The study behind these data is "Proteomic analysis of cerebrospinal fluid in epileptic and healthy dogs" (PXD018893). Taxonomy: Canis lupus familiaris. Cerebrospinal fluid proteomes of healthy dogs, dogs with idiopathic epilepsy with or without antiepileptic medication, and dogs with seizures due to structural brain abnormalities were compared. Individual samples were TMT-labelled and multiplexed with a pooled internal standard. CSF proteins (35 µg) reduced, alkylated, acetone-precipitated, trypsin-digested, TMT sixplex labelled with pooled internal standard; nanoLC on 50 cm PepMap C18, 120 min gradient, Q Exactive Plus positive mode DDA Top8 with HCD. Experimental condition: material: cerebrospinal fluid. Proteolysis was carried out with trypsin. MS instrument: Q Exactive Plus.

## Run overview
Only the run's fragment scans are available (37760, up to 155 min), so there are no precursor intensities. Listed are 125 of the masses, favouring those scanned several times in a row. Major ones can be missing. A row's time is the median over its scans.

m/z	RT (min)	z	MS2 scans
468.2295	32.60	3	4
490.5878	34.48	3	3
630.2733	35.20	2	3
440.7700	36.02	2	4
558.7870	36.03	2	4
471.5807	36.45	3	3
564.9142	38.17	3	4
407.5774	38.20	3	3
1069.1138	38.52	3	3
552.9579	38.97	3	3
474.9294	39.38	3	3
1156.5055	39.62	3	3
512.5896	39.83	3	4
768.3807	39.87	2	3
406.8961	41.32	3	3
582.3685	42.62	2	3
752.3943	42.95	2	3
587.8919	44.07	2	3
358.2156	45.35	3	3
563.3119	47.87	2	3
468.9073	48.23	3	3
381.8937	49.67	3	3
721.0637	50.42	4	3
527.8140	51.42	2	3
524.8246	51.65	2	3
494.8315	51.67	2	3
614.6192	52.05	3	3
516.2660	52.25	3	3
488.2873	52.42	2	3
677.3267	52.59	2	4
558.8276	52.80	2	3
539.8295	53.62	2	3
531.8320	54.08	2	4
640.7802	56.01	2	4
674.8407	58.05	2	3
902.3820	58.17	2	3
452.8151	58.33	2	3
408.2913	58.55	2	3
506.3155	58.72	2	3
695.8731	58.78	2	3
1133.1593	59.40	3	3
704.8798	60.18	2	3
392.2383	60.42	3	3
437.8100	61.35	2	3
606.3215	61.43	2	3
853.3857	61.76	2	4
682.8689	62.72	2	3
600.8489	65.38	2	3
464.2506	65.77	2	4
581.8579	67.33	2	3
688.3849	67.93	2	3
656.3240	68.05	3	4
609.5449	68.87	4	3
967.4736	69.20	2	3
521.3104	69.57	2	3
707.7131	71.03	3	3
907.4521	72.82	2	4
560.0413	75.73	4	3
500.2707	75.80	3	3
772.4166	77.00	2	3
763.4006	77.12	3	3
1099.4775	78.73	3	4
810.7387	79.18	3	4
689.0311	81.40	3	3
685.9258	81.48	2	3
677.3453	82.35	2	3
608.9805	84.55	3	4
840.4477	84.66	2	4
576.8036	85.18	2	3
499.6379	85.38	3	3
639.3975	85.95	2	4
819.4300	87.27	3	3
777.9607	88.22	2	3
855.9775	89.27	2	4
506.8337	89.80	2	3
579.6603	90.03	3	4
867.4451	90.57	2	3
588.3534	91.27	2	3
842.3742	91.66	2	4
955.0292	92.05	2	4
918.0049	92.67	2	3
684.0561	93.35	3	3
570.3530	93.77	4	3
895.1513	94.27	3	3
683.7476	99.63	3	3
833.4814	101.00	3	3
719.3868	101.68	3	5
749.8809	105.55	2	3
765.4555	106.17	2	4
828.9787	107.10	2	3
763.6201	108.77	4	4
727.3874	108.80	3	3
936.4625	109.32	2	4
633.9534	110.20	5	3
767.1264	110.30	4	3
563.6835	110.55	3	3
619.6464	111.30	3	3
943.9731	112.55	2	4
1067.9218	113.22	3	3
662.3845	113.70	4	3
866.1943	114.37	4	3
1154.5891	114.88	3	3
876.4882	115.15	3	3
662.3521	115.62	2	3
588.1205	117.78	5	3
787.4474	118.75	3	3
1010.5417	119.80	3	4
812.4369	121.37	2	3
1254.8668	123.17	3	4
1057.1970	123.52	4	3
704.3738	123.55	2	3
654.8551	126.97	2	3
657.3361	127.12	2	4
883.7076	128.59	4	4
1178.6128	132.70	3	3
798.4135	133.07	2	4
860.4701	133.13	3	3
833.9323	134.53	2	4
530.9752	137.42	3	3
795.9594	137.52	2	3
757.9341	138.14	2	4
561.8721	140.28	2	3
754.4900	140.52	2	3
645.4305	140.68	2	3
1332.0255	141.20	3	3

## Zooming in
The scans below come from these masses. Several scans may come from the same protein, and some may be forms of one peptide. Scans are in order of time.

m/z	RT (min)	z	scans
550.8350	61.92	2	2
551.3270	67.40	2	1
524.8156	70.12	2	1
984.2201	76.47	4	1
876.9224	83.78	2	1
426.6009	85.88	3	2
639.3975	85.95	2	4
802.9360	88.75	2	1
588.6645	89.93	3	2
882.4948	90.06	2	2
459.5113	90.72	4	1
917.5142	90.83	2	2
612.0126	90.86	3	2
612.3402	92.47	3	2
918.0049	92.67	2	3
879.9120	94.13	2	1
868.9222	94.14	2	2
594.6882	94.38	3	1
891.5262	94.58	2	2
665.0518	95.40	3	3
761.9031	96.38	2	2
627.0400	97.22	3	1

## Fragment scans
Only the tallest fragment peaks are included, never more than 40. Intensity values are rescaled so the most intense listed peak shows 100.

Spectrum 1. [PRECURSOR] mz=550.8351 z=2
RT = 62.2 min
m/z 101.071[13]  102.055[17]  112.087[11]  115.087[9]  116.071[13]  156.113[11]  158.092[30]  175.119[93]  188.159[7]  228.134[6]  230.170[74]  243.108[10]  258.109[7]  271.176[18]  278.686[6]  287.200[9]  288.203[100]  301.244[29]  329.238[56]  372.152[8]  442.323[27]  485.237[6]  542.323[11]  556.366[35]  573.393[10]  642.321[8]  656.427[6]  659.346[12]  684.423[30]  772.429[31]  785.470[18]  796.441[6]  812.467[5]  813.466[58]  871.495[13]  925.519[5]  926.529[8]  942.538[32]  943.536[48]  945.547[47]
ID: [TMT6plex]-VINQELR 99%
Source protein: Apolipoprotein D (APOD, A0A8C0PCD2)
Annotation:
m/z 101.071: imm(Q)
m/z 102.055: imm(E)
m/z 112.087: imm(R-NH3)
m/z 158.092: y1-NH3
m/z 175.119: y1
m/z 228.134: internal IN
m/z 230.170: tag ion
m/z 243.108: internal NQ
m/z 258.109: internal QE
m/z 271.176: y2-NH3
m/z 288.203: y2
m/z 301.244: a1
m/z 329.238: b1
m/z 372.152: internal NQE
m/z 442.323: b2
m/z 485.237: internal INQE
m/z 542.323: prec-NH3 2+
m/z 556.366: b3
m/z 642.321: y5-NH3
m/z 656.427: a4
m/z 659.346: y5
m/z 684.423: b4
m/z 772.429: y6
m/z 785.470: a5
m/z 796.441: b5-NH3
m/z 813.466: b5

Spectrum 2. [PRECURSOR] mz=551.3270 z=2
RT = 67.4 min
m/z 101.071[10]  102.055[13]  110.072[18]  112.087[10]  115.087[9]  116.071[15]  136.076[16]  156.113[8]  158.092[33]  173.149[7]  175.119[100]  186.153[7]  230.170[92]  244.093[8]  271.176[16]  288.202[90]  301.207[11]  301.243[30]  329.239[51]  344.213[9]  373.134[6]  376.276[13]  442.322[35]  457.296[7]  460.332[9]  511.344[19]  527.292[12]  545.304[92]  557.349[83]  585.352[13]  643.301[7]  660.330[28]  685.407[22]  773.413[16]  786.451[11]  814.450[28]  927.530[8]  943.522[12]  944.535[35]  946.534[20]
Compared with scan 1, the neutral mass is about 0.98 Da heavier. Shared peaks include that scan's b1, b2, y1 and y2. Moved by the same mass: scan 1's b3 to 557.349, b4 to 685.407, b5 to 814.450, y5 to 660.330, y6 to 773.413.
ID: [TMT6plex]-VIN[Deamidated]QELR 99%
Source protein: Apolipoprotein D (APOD, A0A8C0PCD2)
Annotation:
m/z 101.071: imm(Q)
m/z 102.055: imm(E)
m/z 112.087: imm(R-NH3)
m/z 158.092: y1-NH3
m/z 175.119: y1
m/z 230.170: tag ion
m/z 244.093: internal N[Deamidated]Q
m/z 271.176: y2-NH3
m/z 288.202: y2
m/z 301.243: a1
m/z 329.239: b1
m/z 373.134: internal N[Deamidated]QE
m/z 442.322: b2
m/z 527.292: y4-H2O
m/z 545.304: y4
m/z 557.349: b3
m/z 643.301: y5-NH3
m/z 660.330: y5
m/z 685.407: b4
m/z 773.413: y6
m/z 786.451: a5
m/z 814.450: b5
m/z 927.530: b6

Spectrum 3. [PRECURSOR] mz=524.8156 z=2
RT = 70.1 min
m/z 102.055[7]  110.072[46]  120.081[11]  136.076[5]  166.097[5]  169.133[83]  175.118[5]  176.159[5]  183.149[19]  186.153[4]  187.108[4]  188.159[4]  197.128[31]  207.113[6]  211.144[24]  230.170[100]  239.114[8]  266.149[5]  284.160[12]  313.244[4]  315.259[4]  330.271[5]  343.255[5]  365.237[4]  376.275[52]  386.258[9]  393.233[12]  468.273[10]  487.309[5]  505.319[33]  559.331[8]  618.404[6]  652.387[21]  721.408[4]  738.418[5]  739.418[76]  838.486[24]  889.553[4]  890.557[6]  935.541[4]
ID: IPVSFEK[TMT6plex] 99%
Source protein: Apolipoprotein D (APOD, A0A8C0PCD2)
Annotation:
m/z 102.055: imm(E)
m/z 120.081: imm(F)
m/z 169.133: internal PV-CO
m/z 183.149: a2
m/z 187.108: internal VS
m/z 197.128: internal PV
m/z 211.144: b2
m/z 230.170: tag ion
m/z 266.149: internal PVS-H2O
m/z 284.160: internal PVS
m/z 376.275: y1
m/z 468.273: y6 2+
m/z 487.309: y2-H2O
m/z 505.319: y2
m/z 652.387: y3
m/z 721.408: y4-H2O
m/z 739.418: y4
m/z 838.486: y5
m/z 935.541: y6

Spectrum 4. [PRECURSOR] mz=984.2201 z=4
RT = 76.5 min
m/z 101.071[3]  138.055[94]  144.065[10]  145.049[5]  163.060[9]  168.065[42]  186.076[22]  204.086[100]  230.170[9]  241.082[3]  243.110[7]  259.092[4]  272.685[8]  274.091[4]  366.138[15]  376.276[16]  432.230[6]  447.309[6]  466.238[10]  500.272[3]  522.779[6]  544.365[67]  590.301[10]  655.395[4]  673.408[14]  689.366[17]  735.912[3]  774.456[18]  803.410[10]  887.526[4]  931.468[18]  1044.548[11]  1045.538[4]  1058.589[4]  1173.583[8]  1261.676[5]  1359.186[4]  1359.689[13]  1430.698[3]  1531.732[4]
ID: not identified

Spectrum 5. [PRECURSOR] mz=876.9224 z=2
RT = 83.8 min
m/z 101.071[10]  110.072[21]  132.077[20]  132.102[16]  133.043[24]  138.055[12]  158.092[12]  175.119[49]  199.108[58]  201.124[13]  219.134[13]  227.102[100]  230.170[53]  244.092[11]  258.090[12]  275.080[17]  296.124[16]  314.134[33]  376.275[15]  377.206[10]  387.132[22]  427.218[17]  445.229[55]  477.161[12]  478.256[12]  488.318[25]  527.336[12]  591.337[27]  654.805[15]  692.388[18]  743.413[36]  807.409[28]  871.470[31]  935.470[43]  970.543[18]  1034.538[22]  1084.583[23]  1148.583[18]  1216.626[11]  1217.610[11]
ID: [TMT6plex]-M[Oxidation]TITDQVNC[Carbamidomethyl]PESL 99%
Source protein: Apolipoprotein D (APOD, A0A8C0PCD2)
Annotation:
m/z 101.071: imm(Q)
m/z 132.102: y1
m/z 133.043: imm(C(cam))
m/z 201.124: y2-H2O
m/z 219.134: y2
m/z 230.170: tag ion
m/z 296.124: internal PES-H2O
m/z 314.134: internal PES
m/z 377.206: b1
m/z 387.132: internal C[Carbamidomethyl]PE
m/z 427.218: y4-H2O
m/z 445.229: y4
m/z 478.256: b2
m/z 527.336: b3-CH4SO
m/z 591.337: b3
m/z 692.388: b4
m/z 743.413: b5-CH4SO
m/z 807.409: b5
m/z 871.470: b6-CH4SO
m/z 935.470: b6
m/z 970.543: b7-CH4SO
m/z 1034.538: b7
m/z 1084.583: b8-CH4SO
m/z 1148.583: b8

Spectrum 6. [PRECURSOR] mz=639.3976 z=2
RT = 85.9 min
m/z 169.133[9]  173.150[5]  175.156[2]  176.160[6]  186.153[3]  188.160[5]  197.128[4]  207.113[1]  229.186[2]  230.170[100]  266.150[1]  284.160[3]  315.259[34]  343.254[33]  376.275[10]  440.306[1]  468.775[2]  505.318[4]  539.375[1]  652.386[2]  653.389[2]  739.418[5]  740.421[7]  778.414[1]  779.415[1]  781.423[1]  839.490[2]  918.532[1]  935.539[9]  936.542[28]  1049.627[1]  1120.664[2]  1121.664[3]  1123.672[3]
Relative to scan 3, this peptide measures about 229.16 Da heavier. The peaks in common include scan 3's y1, y2, y3, y4 and y6. Moved by the same mass: scan 3's b2 to 440.306.
ID: [TMT6plex]-IPVSFEK[TMT6plex] 99%
Source protein: Apolipoprotein D (APOD, A0A8C0PCD2)
Annotation:
m/z 230.170: tag ion
m/z 266.150: internal PVS-H2O
m/z 284.160: internal PVS
m/z 315.259: a1
m/z 343.254: b1
m/z 376.275: y1
m/z 440.306: b2
m/z 505.318: y2
m/z 539.375: b3
m/z 652.386: y3
m/z 739.418: y4
m/z 935.539: y6

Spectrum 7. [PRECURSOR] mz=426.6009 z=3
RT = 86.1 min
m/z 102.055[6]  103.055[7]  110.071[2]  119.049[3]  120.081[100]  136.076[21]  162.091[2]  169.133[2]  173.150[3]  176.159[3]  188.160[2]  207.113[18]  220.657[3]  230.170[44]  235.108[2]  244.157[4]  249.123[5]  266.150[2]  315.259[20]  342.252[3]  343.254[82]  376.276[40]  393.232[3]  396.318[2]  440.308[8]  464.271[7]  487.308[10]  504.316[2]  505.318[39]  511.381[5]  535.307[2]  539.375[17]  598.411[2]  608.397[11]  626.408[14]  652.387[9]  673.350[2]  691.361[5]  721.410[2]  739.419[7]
The same neutral mass as scan 6, in a different charge state and at about the same time. Shared peaks include that scan's b1, b2, b3, y1, y2, y3 and y4.
ID: [TMT6plex]-IPVSFEK[TMT6plex] 99%
Source protein: Apolipoprotein D (APOD, A0A8C0PCD2)
Annotation:
m/z 102.055: imm(E)
m/z 120.081: imm(F)
m/z 207.113: internal SF-CO
m/z 230.170: tag ion
m/z 235.108: internal SF
m/z 244.157: y2-H2O 2+
m/z 315.259: a1
m/z 343.254: b1
m/z 376.276: y1
m/z 440.308: b2
m/z 487.308: y2-H2O
m/z 505.318: y2
m/z 511.381: a3
m/z 539.375: b3
m/z 598.411: a4
m/z 608.397: b4-H2O
m/z 626.408: b4
m/z 652.387: y3
m/z 721.410: y4-H2O
m/z 739.419: y4

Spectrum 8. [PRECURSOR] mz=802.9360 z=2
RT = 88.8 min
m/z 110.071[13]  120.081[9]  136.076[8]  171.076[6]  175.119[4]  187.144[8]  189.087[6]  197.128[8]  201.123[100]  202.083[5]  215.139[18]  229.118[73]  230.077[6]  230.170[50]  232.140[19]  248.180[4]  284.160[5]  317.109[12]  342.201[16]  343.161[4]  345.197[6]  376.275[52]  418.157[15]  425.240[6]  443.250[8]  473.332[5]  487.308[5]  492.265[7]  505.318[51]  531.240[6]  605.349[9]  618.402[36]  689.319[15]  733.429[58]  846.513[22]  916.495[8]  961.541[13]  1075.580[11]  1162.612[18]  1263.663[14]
ID: DILTSNDIDIEK[TMT6plex] 99%
Source protein: Apolipoprotein D (APOD, A0A8C0PCD2)
Annotation:
m/z 171.076: internal TS-H2O
m/z 187.144: internal LT-CO
m/z 189.087: internal TS
m/z 197.128: internal LT-H2O
m/z 201.123: a2
m/z 202.083: internal SN
m/z 215.139: internal LT
m/z 229.118: b2
m/z 230.077: internal ND
m/z 230.170: tag ion
m/z 317.109: internal SND
m/z 342.201: b3
m/z 343.161: internal NDI
m/z 376.275: y1
m/z 418.157: internal TSND
m/z 425.240: b4-H2O
m/z 443.250: b4
m/z 487.308: y2-H2O
m/z 505.318: y2
m/z 618.402: y3
m/z 733.429: y4
m/z 846.513: y5
m/z 961.541: y6
m/z 1075.580: y7
m/z 1162.612: y8
m/z 1263.663: y9

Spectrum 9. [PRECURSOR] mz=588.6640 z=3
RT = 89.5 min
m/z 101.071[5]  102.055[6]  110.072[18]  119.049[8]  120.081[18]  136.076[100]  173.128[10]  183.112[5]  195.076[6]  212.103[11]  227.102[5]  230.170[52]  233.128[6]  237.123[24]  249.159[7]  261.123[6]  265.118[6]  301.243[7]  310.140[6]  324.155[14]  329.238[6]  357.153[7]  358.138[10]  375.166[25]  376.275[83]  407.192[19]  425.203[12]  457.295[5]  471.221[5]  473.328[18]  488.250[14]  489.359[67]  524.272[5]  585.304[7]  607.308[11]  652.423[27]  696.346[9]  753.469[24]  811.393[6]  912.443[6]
ID: NPYLPPETVTYLK[TMT6plex] 99%
Source protein: Apolipoprotein D (APOD, A0A8C0PCD2)
Annotation:
m/z 102.055: imm(E)
m/z 136.076: imm(Y)
m/z 195.076: b2-NH3
m/z 212.103: b2
m/z 227.102: internal PE
m/z 230.170: tag ion
m/z 233.128: internal PY-CO
m/z 237.123: internal TY-CO
m/z 261.123: internal PY
m/z 265.118: internal TY
m/z 324.155: internal PPE
m/z 357.153: b3-H2O
m/z 358.138: b3-NH3
m/z 375.166: b3
m/z 376.275: y1
m/z 425.203: internal PPET
m/z 471.221: b4-NH3
m/z 488.250: b4
m/z 489.359: y2
m/z 524.272: internal PPETV
m/z 585.304: b5
m/z 652.423: y3
m/z 753.469: y4
m/z 811.393: b7
m/z 912.443: b8

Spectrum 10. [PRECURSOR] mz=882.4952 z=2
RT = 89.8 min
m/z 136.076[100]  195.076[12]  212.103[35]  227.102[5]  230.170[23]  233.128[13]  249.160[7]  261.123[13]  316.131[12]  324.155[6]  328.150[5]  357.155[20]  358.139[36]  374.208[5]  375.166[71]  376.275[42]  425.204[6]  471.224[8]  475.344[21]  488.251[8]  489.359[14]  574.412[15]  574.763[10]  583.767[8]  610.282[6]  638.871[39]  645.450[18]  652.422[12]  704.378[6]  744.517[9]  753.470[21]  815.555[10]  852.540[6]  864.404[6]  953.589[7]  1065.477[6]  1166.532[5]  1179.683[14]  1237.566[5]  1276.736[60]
The same neutral mass as scan 9, at another charge and at about the same time. Shared peaks include scan 9's b2, b3, b4, y1, y2, y3 and y4.
ID: NPYLPPETVTYLK[TMT6plex] 99%
Source protein: Apolipoprotein D (APOD, A0A8C0PCD2)
Annotation:
m/z 136.076: imm(Y)
m/z 195.076: b2-NH3
m/z 212.103: b2
m/z 227.102: internal PE
m/z 230.170: tag ion
m/z 233.128: internal PY-CO
m/z 261.123: internal PY
m/z 324.155: internal PPE
m/z 328.150: internal PET
m/z 357.155: b3-H2O
m/z 358.139: b3-NH3
m/z 374.208: internal PYL
m/z 375.166: b3
m/z 376.275: y1
m/z 425.204: internal PPET
m/z 471.224: b4-NH3
m/z 488.251: b4
m/z 489.359: y2
m/z 638.871: y9 2+
m/z 652.422: y3
m/z 753.470: y4
m/z 852.540: y5
m/z 953.589: y6
m/z 1179.683: y8
m/z 1276.736: y9

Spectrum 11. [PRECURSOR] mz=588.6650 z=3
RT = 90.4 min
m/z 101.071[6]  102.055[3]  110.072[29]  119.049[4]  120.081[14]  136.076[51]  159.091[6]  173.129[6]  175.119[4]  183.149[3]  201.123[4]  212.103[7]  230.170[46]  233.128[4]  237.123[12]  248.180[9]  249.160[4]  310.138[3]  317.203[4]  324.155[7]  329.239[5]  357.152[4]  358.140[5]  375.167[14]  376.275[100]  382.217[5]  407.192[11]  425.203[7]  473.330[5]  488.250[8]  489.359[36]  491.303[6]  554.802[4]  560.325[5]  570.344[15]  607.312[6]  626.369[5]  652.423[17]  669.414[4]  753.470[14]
Same neutral mass as scan 10, in a different charge state. Shared peaks include scan 10's b2, b3, b4, y1, y2, y3 and y4.
ID: NPYLPPETVTYLK[TMT6plex] 99%
Source protein: Apolipoprotein D (APOD, A0A8C0PCD2)
Annotation:
m/z 102.055: imm(E)
m/z 136.076: imm(Y)
m/z 173.129: internal TV-CO
m/z 201.123: internal TV
m/z 212.103: b2
m/z 230.170: tag ion
m/z 324.155: internal PPE
m/z 357.152: b3-H2O
m/z 358.140: b3-NH3
m/z 375.167: b3
m/z 376.275: y1
m/z 425.203: internal PPET
m/z 488.250: b4
m/z 489.359: y2
m/z 652.423: y3
m/z 753.470: y4

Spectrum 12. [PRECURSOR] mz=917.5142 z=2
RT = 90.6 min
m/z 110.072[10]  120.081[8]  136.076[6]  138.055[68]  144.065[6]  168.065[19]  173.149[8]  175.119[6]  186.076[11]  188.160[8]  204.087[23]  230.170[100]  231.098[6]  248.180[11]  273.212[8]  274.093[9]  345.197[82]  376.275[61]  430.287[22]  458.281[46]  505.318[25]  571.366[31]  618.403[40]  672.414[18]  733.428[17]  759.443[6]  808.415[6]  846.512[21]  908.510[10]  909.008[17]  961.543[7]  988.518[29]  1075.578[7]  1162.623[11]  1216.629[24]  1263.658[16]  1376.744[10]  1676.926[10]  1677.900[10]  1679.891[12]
Against scan 8, the neutral mass is about 229.16 Da heavier. The peaks in common include that scan's y2, y3, y4, y5, y6, y7, y8 and y9. Moved by the same mass: that scan's b2 to 458.281, b3 to 571.366, b4 to 672.414.
ID: [TMT6plex]-DILTSNDIDIEK[TMT6plex] 99%
Source protein: Apolipoprotein D (APOD, A0A8C0PCD2)
Annotation:
m/z 230.170: tag ion
m/z 345.197: b1
m/z 376.275: y1
m/z 430.287: a2
m/z 458.281: b2
m/z 505.318: y2
m/z 571.366: b3
m/z 618.403: y3
m/z 672.414: b4
m/z 733.428: y4
m/z 759.443: b5
m/z 846.512: y5
m/z 908.510: prec-H2O 2+
m/z 909.008: prec-NH3 2+
m/z 961.543: y6
m/z 988.518: b7
m/z 1075.578: y7
m/z 1162.623: y8
m/z 1216.629: b9
m/z 1263.658: y9
m/z 1376.744: y10

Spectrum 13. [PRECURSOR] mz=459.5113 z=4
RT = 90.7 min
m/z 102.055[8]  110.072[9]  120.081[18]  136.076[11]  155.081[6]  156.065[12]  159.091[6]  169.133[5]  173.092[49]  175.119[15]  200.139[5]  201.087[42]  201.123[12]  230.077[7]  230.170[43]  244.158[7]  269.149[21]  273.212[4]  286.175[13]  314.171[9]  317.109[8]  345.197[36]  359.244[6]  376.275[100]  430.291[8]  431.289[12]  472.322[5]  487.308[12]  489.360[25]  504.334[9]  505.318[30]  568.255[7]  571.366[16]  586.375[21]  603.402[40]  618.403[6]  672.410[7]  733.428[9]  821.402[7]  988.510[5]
ID: [TMT6plex]-DILTSNDIDIEK[TMT6plex] picked at isotope +1 99%
Source protein: Apolipoprotein D (APOD, A0A8C0PCD2)
Annotation:
m/z 102.055: imm(E)
m/z 230.170: tag ion
m/z 244.158: y2-H2O 2+
m/z 317.109: internal SND
m/z 345.197: b1
m/z 376.275: y1
m/z 487.308: y2-H2O
m/z 505.318: y2
m/z 571.366: b3
m/z 618.403: y3
m/z 672.410: b4
m/z 733.428: y4
m/z 988.510: b7

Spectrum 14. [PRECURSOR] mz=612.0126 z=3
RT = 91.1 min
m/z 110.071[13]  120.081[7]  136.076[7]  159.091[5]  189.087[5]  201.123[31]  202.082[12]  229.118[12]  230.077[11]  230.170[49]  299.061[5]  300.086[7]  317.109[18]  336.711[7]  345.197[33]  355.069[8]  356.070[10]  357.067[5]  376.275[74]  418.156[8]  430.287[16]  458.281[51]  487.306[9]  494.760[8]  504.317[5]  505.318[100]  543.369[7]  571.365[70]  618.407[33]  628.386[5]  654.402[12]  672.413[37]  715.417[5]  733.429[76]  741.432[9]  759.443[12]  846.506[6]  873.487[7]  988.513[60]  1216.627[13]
Same neutral mass as scan 12, at another charge. Shared peaks include that scan's b5, b7, b9, y1, y2, y3, y4 and y5.
ID: [TMT6plex]-DILTSNDIDIEK[TMT6plex] 99%
Source protein: Apolipoprotein D (APOD, A0A8C0PCD2)
Annotation:
m/z 189.087: internal TS
m/z 201.123: internal DI-CO
m/z 202.082: internal SN
m/z 229.118: internal DI
m/z 230.077: internal ND
m/z 230.170: tag ion
m/z 317.109: internal SND
m/z 345.197: b1
m/z 376.275: y1
m/z 418.156: internal TSND
m/z 430.287: a2
m/z 458.281: b2
m/z 487.306: y2-H2O
m/z 505.318: y2
m/z 543.369: a3
m/z 571.365: b3
m/z 618.407: y3
m/z 654.402: b4-H2O
m/z 672.413: b4
m/z 715.417: y4-H2O
m/z 733.429: y4
m/z 741.432: b5-H2O
m/z 759.443: b5
m/z 846.506: y5
m/z 873.487: b6
m/z 988.513: b7
m/z 1216.627: b9

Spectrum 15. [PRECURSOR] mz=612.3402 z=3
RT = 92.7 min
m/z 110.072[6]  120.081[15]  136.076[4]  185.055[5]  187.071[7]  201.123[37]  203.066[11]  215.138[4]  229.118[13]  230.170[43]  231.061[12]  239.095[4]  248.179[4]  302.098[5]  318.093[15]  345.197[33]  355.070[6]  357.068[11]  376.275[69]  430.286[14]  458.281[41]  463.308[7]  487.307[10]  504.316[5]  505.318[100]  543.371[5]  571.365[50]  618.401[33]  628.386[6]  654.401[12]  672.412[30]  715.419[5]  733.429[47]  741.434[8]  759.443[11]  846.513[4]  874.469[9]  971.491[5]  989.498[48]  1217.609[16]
Compared with scan 14, the neutral mass is about 0.98 Da heavier. Recurring here: scan 14's b3, b4, b5, y1, y2, y3, y4 and y5. Shifted by that mass: scan 14's b6 to 874.469, b7 to 989.498, b9 to 1217.609.
ID: [TMT6plex]-DILTSN[Deamidated]DIDIEK[TMT6plex] 99%
Source protein: Apolipoprotein D (APOD, A0A8C0PCD2)
Annotation:
m/z 185.055: internal SN[Deamidated]-H2O
m/z 201.123: internal DI-CO
m/z 203.066: internal SN[Deamidated]
m/z 215.138: internal LT
m/z 229.118: internal DI
m/z 230.170: tag ion
m/z 231.061: internal N[Deamidated]D
m/z 318.093: internal SN[Deamidated]D
m/z 345.197: b1
m/z 376.275: y1
m/z 430.286: a2
m/z 458.281: b2
m/z 487.307: y2-H2O
m/z 505.318: y2
m/z 543.371: a3
m/z 571.365: b3
m/z 618.401: y3
m/z 654.401: b4-H2O
m/z 672.412: b4
m/z 715.419: y4-H2O
m/z 733.429: y4
m/z 741.434: b5-H2O
m/z 759.443: b5
m/z 846.513: y5
m/z 874.469: b6
m/z 971.491: b7-H2O
m/z 989.498: b7
m/z 1217.609: b9

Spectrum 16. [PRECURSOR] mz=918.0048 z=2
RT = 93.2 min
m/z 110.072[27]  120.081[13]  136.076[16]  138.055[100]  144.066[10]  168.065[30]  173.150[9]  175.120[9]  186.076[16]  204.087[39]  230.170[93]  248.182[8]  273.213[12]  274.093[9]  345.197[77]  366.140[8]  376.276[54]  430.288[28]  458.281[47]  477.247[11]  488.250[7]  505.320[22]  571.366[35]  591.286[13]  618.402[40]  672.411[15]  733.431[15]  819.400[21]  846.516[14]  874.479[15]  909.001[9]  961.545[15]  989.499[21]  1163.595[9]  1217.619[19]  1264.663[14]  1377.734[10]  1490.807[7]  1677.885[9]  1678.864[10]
Same neutral mass as scan 15, in a different charge state and at about the same time. The peaks in common include that scan's b6, b7, b9, y1, y2, y3, y4 and y5.
ID: [TMT6plex]-DILTSN[Deamidated]DIDIEK[TMT6plex] 98%
Source protein: Apolipoprotein D (APOD, A0A8C0PCD2)
Annotation:
m/z 230.170: tag ion
m/z 345.197: b1
m/z 376.276: y1
m/z 430.288: a2
m/z 458.281: b2
m/z 505.320: y2
m/z 571.366: b3
m/z 618.402: y3
m/z 672.411: b4
m/z 733.431: y4
m/z 846.516: y5
m/z 874.479: b6
m/z 909.001: prec-H2O 2+
m/z 961.545: y6
m/z 989.499: b7
m/z 1163.595: y8
m/z 1217.619: b9
m/z 1264.663: y9
m/z 1377.734: y10
m/z 1490.807: y11

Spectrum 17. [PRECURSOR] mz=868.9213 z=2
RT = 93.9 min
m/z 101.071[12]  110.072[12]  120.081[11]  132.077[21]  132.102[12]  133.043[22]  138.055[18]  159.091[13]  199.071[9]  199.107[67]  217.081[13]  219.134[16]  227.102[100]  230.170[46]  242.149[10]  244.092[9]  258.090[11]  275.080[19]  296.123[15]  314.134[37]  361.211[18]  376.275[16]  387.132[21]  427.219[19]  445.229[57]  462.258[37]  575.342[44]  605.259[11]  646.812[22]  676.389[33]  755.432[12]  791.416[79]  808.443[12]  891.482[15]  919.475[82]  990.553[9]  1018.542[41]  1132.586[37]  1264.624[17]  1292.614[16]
Relative to scan 5, this peptide measures about 16.00 Da lighter. Shared peaks include scan 5's y1, y2 and y4. Moved by the same mass: scan 5's b1 to 361.211, b2 to 462.258, b3 to 575.342, b4 to 676.389, b5 to 791.416.
ID: [TMT6plex]-MTITDQVNC[Carbamidomethyl]PESL 99%
Source protein: Apolipoprotein D (APOD, A0A8C0PCD2)
Annotation:
m/z 101.071: imm(Q)
m/z 132.102: y1
m/z 133.043: imm(C(cam))
m/z 199.071: internal TD-H2O
m/z 199.107: internal PE-CO
m/z 217.081: internal TD
m/z 219.134: y2
m/z 227.102: internal PE
m/z 230.170: tag ion
m/z 244.092: internal DQ
m/z 258.090: internal C[Carbamidomethyl]P
m/z 275.080: internal NC[Carbamidomethyl]
m/z 296.123: internal PES-H2O
m/z 314.134: internal PES
m/z 361.211: b1
m/z 387.132: internal C[Carbamidomethyl]PE
m/z 427.219: y4-H2O
m/z 445.229: y4
m/z 462.258: b2
m/z 575.342: b3
m/z 605.259: y5
m/z 676.389: b4
m/z 791.416: b5
m/z 891.482: a6
m/z 919.475: b6
m/z 990.553: a7
m/z 1018.542: b7
m/z 1132.586: b8
m/z 1264.624: a9
m/z 1292.614: b9

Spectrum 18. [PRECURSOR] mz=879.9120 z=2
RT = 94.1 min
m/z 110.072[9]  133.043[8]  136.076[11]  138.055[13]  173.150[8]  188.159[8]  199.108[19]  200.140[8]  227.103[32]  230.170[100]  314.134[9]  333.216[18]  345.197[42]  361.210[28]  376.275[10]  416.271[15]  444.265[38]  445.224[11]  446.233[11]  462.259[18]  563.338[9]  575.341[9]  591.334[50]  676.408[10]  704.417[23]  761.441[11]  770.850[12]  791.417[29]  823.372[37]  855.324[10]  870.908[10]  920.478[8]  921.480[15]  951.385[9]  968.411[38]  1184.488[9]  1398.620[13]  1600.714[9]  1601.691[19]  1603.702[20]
ID: unknown

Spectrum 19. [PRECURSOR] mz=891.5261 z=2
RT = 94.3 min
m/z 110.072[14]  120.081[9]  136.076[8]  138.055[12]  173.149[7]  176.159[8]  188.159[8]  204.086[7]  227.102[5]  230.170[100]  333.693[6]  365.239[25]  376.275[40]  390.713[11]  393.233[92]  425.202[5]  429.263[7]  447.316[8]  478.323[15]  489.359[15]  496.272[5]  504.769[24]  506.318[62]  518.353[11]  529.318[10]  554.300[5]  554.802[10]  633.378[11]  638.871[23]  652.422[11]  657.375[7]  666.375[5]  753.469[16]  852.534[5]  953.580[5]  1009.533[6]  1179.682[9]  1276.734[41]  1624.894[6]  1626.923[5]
Against scan 10, this peptide measures about 18.06 Da heavier. Recurring here: scan 10's y2, y3, y4, y5, y6, y8, y9 and y9 2+. Shifted by that mass: that scan's b3 to 393.233 (b1 here), b4 to 506.318 (b2 here).
ID: [TMT6plex]-YLPPETVTYLK[TMT6plex] 99%
Source protein: Apolipoprotein D (APOD, A0A8C0PCD2)
Annotation:
m/z 136.076: imm(Y)
m/z 227.102: internal PE
m/z 230.170: tag ion
m/z 365.239: a1
m/z 376.275: y1
m/z 393.233: b1
m/z 425.202: internal PPET
m/z 478.323: a2
m/z 489.359: y2
m/z 506.318: b2
m/z 638.871: y9 2+
m/z 652.422: y3
m/z 753.469: y4
m/z 852.534: y5
m/z 953.580: y6
m/z 1179.682: y8
m/z 1276.734: y9

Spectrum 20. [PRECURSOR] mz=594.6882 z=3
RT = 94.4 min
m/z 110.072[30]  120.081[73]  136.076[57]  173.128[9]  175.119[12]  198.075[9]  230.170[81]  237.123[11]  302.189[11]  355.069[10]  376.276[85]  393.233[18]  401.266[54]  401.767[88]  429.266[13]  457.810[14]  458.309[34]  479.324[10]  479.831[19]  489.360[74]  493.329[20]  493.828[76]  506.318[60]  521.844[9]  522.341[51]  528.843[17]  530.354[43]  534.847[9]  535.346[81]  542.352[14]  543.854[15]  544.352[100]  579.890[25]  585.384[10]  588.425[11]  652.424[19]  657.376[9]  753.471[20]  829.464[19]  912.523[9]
Same neutral mass as scan 19, in a different charge state and at about the same time. Shared peaks include that scan's b1, b2, y1, y2, y3 and y4.
ID: [TMT6plex]-YLPPETVTYLK[TMT6plex] 99%
Source protein: Apolipoprotein D (APOD, A0A8C0PCD2)
Annotation:
m/z 136.076: imm(Y)
m/z 230.170: tag ion
m/z 376.276: y1
m/z 393.233: b1
m/z 489.360: y2
m/z 506.318: b2
m/z 652.424: y3
m/z 753.471: y4
m/z 829.464: b5

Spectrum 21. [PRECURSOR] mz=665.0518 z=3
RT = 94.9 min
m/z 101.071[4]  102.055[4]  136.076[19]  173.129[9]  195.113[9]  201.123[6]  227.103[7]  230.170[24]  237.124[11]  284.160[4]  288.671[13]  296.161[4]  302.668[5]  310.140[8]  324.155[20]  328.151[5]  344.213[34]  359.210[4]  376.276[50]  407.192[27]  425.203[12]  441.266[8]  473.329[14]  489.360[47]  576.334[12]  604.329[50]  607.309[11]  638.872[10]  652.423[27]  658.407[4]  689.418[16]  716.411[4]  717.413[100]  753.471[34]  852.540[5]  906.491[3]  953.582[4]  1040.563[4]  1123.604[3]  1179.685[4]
Compared with scan 10, the neutral mass is about 229.16 Da heavier. The peaks in common include scan 10's y1, y2, y3, y4, y5, y6, y8 and y9 2+. Moved by the same mass: scan 10's b2 to 441.266, b3 to 604.329, b4 to 717.413.
ID: [TMT6plex]-NPYLPPETVTYLK[TMT6plex] 99%
Source protein: Apolipoprotein D (APOD, A0A8C0PCD2)
Annotation:
m/z 102.055: imm(E)
m/z 136.076: imm(Y)
m/z 173.129: internal TV-CO
m/z 195.113: internal PP
m/z 201.123: internal TV
m/z 227.103: internal PE
m/z 230.170: tag ion
m/z 310.140: internal PET-H2O
m/z 324.155: internal PPE
m/z 328.151: internal PET
m/z 344.213: b1
m/z 376.276: y1
m/z 425.203: internal PPET
m/z 441.266: b2
m/z 489.360: y2
m/z 576.334: a3
m/z 604.329: b3
m/z 638.872: y9 2+
m/z 652.423: y3
m/z 689.418: a4
m/z 717.413: b4
m/z 753.471: y4
m/z 852.540: y5
m/z 953.582: y6
m/z 1040.563: b7
m/z 1123.604: b8-H2O
m/z 1179.685: y8

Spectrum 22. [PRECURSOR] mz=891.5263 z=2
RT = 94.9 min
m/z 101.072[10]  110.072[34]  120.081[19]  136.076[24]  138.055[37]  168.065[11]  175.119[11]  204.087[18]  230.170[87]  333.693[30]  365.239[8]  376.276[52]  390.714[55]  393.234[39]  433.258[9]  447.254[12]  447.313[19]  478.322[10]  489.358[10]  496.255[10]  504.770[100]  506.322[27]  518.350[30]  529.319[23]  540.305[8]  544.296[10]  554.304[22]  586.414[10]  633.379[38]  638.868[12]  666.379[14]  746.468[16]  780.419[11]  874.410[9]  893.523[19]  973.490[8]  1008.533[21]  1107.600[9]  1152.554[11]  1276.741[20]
Same precursor as scan 19. Shared peaks include scan 19's b1, b2, y1, y2, y9 and y9 2+.
ID: [TMT6plex]-YLPPETVTYLK[TMT6plex] 60%
Source protein: Apolipoprotein D (APOD, A0A8C0PCD2), if the peptide is right
Annotation:
m/z 136.076: imm(Y)
m/z 230.170: tag ion
m/z 365.239: a1
m/z 376.276: y1
m/z 393.234: b1
m/z 478.322: a2
m/z 489.358: y2
m/z 506.322: b2
m/z 638.868: y9 2+
m/z 1276.741: y9

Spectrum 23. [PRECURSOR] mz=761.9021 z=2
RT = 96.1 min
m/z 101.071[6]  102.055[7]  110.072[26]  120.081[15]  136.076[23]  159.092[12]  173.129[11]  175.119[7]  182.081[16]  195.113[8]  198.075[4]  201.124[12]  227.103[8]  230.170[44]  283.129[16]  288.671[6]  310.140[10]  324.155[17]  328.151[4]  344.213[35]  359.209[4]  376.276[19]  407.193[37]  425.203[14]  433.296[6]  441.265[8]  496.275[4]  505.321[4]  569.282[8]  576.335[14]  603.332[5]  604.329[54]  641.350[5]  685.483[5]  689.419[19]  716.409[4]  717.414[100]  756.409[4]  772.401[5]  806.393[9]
Compared with scan 21, this peptide measures about 470.34 Da lighter. The peaks in common include scan 21's b1, b2, b3 and b4. Moved by the same mass: scan 21's y3 to 182.081 (y1 here), y4 to 283.129 (y2 here).
ID: [TMT6plex]-NPYLPPETVTY 99%
Source protein: Apolipoprotein D (APOD, A0A8C0PCD2)
Annotation:
m/z 102.055: imm(E)
m/z 136.076: imm(Y)
m/z 173.129: internal TV-CO
m/z 182.081: y1
m/z 195.113: internal PP
m/z 201.124: internal TV
m/z 227.103: internal PE
m/z 230.170: tag ion
m/z 283.129: y2
m/z 310.140: internal PET-H2O
m/z 324.155: internal PPE
m/z 328.151: internal PET
m/z 344.213: b1
m/z 425.203: internal PPET
m/z 441.265: b2
m/z 576.335: a3
m/z 604.329: b3
m/z 689.419: a4
m/z 717.414: b4
m/z 806.393: y7

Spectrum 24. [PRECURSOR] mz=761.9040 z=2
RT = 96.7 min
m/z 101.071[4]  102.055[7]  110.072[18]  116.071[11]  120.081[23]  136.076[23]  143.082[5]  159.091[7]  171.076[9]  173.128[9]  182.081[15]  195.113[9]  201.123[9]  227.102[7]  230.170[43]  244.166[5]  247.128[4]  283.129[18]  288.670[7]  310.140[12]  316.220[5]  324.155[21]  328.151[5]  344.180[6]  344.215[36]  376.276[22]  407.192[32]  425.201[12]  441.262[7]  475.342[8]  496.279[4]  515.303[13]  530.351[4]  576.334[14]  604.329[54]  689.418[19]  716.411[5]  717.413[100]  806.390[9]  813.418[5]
Same precursor as scan 23. The peaks in common include that scan's b1, b2, b3, b4, y1, y2 and y7.
ID: [TMT6plex]-NPYLPPETVTY 99%
Source protein: Apolipoprotein D (APOD, A0A8C0PCD2)
Annotation:
m/z 102.055: imm(E)
m/z 136.076: imm(Y)
m/z 173.128: internal TV-CO
m/z 182.081: y1
m/z 195.113: internal PP
m/z 201.123: internal TV
m/z 227.102: internal PE
m/z 230.170: tag ion
m/z 283.129: y2
m/z 310.140: internal PET-H2O
m/z 316.220: a1
m/z 324.155: internal PPE
m/z 328.151: internal PET
m/z 344.215: b1
m/z 425.201: internal PPET
m/z 441.262: b2
m/z 576.334: a3
m/z 604.329: b3
m/z 689.418: a4
m/z 717.413: b4
m/z 806.390: y7

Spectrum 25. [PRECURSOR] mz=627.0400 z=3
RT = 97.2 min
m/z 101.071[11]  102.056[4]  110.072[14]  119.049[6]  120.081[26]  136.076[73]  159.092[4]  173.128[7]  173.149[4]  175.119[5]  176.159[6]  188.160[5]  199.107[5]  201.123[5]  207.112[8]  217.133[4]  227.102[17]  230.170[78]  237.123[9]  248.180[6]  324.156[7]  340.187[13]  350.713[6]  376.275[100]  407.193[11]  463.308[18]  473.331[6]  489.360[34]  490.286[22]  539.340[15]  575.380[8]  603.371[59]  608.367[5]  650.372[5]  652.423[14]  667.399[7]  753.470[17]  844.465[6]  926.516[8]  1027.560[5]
Compared with scan 20, the neutral mass is about 97.06 Da heavier. The peaks in common include scan 20's y1, y2, y3 and y4. Shifted by that mass: that scan's b1 to 490.286 (b2 here), b2 to 603.371 (b3 here), b5 to 926.516 (b6 here).
ID: [TMT6plex]-PYLPPETVTYLK[TMT6plex] 99%
Source protein: Apolipoprotein D (APOD, A0A8C0PCD2)
Annotation:
m/z 102.056: imm(E)
m/z 136.076: imm(Y)
m/z 173.128: internal TV-CO
m/z 199.107: internal PE-CO
m/z 201.123: internal TV
m/z 227.102: internal PE
m/z 230.170: tag ion
m/z 324.156: internal PPE
m/z 376.275: y1
m/z 489.360: y2
m/z 490.286: b2
m/z 575.380: a3
m/z 603.371: b3
m/z 652.423: y3
m/z 753.470: y4
m/z 926.516: b6
m/z 1027.560: b7

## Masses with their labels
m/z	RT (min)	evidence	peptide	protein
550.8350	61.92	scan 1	[TMT6plex]-VINQELR	APOD
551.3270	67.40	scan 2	[TMT6plex]-VIN[Deamidated]QELR	APOD
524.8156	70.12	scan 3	IPVSFEK[TMT6plex]	APOD
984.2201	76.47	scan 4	unassigned	-
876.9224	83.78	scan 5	[TMT6plex]-M[Oxidation]TITDQVNC[Carbamidomethyl]PESL	APOD
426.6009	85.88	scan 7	[TMT6plex]-IPVSFEK[TMT6plex]	APOD
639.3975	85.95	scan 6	[TMT6plex]-IPVSFEK[TMT6plex]	APOD
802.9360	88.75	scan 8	DILTSNDIDIEK[TMT6plex]	APOD
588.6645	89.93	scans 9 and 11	NPYLPPETVTYLK[TMT6plex]	APOD
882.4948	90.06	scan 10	NPYLPPETVTYLK[TMT6plex]	APOD
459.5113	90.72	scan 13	[TMT6plex]-DILTSNDIDIEK[TMT6plex] picked at isotope +1	APOD
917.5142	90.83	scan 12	[TMT6plex]-DILTSNDIDIEK[TMT6plex]	APOD
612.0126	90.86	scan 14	[TMT6plex]-DILTSNDIDIEK[TMT6plex]	APOD
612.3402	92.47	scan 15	[TMT6plex]-DILTSN[Deamidated]DIDIEK[TMT6plex]	APOD
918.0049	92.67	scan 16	[TMT6plex]-DILTSN[Deamidated]DIDIEK[TMT6plex]	APOD
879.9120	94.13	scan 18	unassigned	-
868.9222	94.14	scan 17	[TMT6plex]-MTITDQVNC[Carbamidomethyl]PESL	APOD
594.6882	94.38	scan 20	[TMT6plex]-YLPPETVTYLK[TMT6plex]	APOD
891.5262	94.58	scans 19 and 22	[TMT6plex]-YLPPETVTYLK[TMT6plex]	APOD
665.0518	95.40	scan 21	[TMT6plex]-NPYLPPETVTYLK[TMT6plex]	APOD
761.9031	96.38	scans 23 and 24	[TMT6plex]-NPYLPPETVTY	APOD
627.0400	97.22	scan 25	[TMT6plex]-PYLPPETVTYLK[TMT6plex]	APOD

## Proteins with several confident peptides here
- Scans 1, 2, 3, 5, 6, 7, 8, 9, 10, 11, 12, 13, 14, 15, 16, 17, 19, 20, 21, 23, 24 and 25: 8 peptides of Apolipoprotein D (APOD, A0A8C0PCD2). These scans cover residues 90-96, 114-120 and 190-227 of its 227 residues. Scan 22 may belong here too.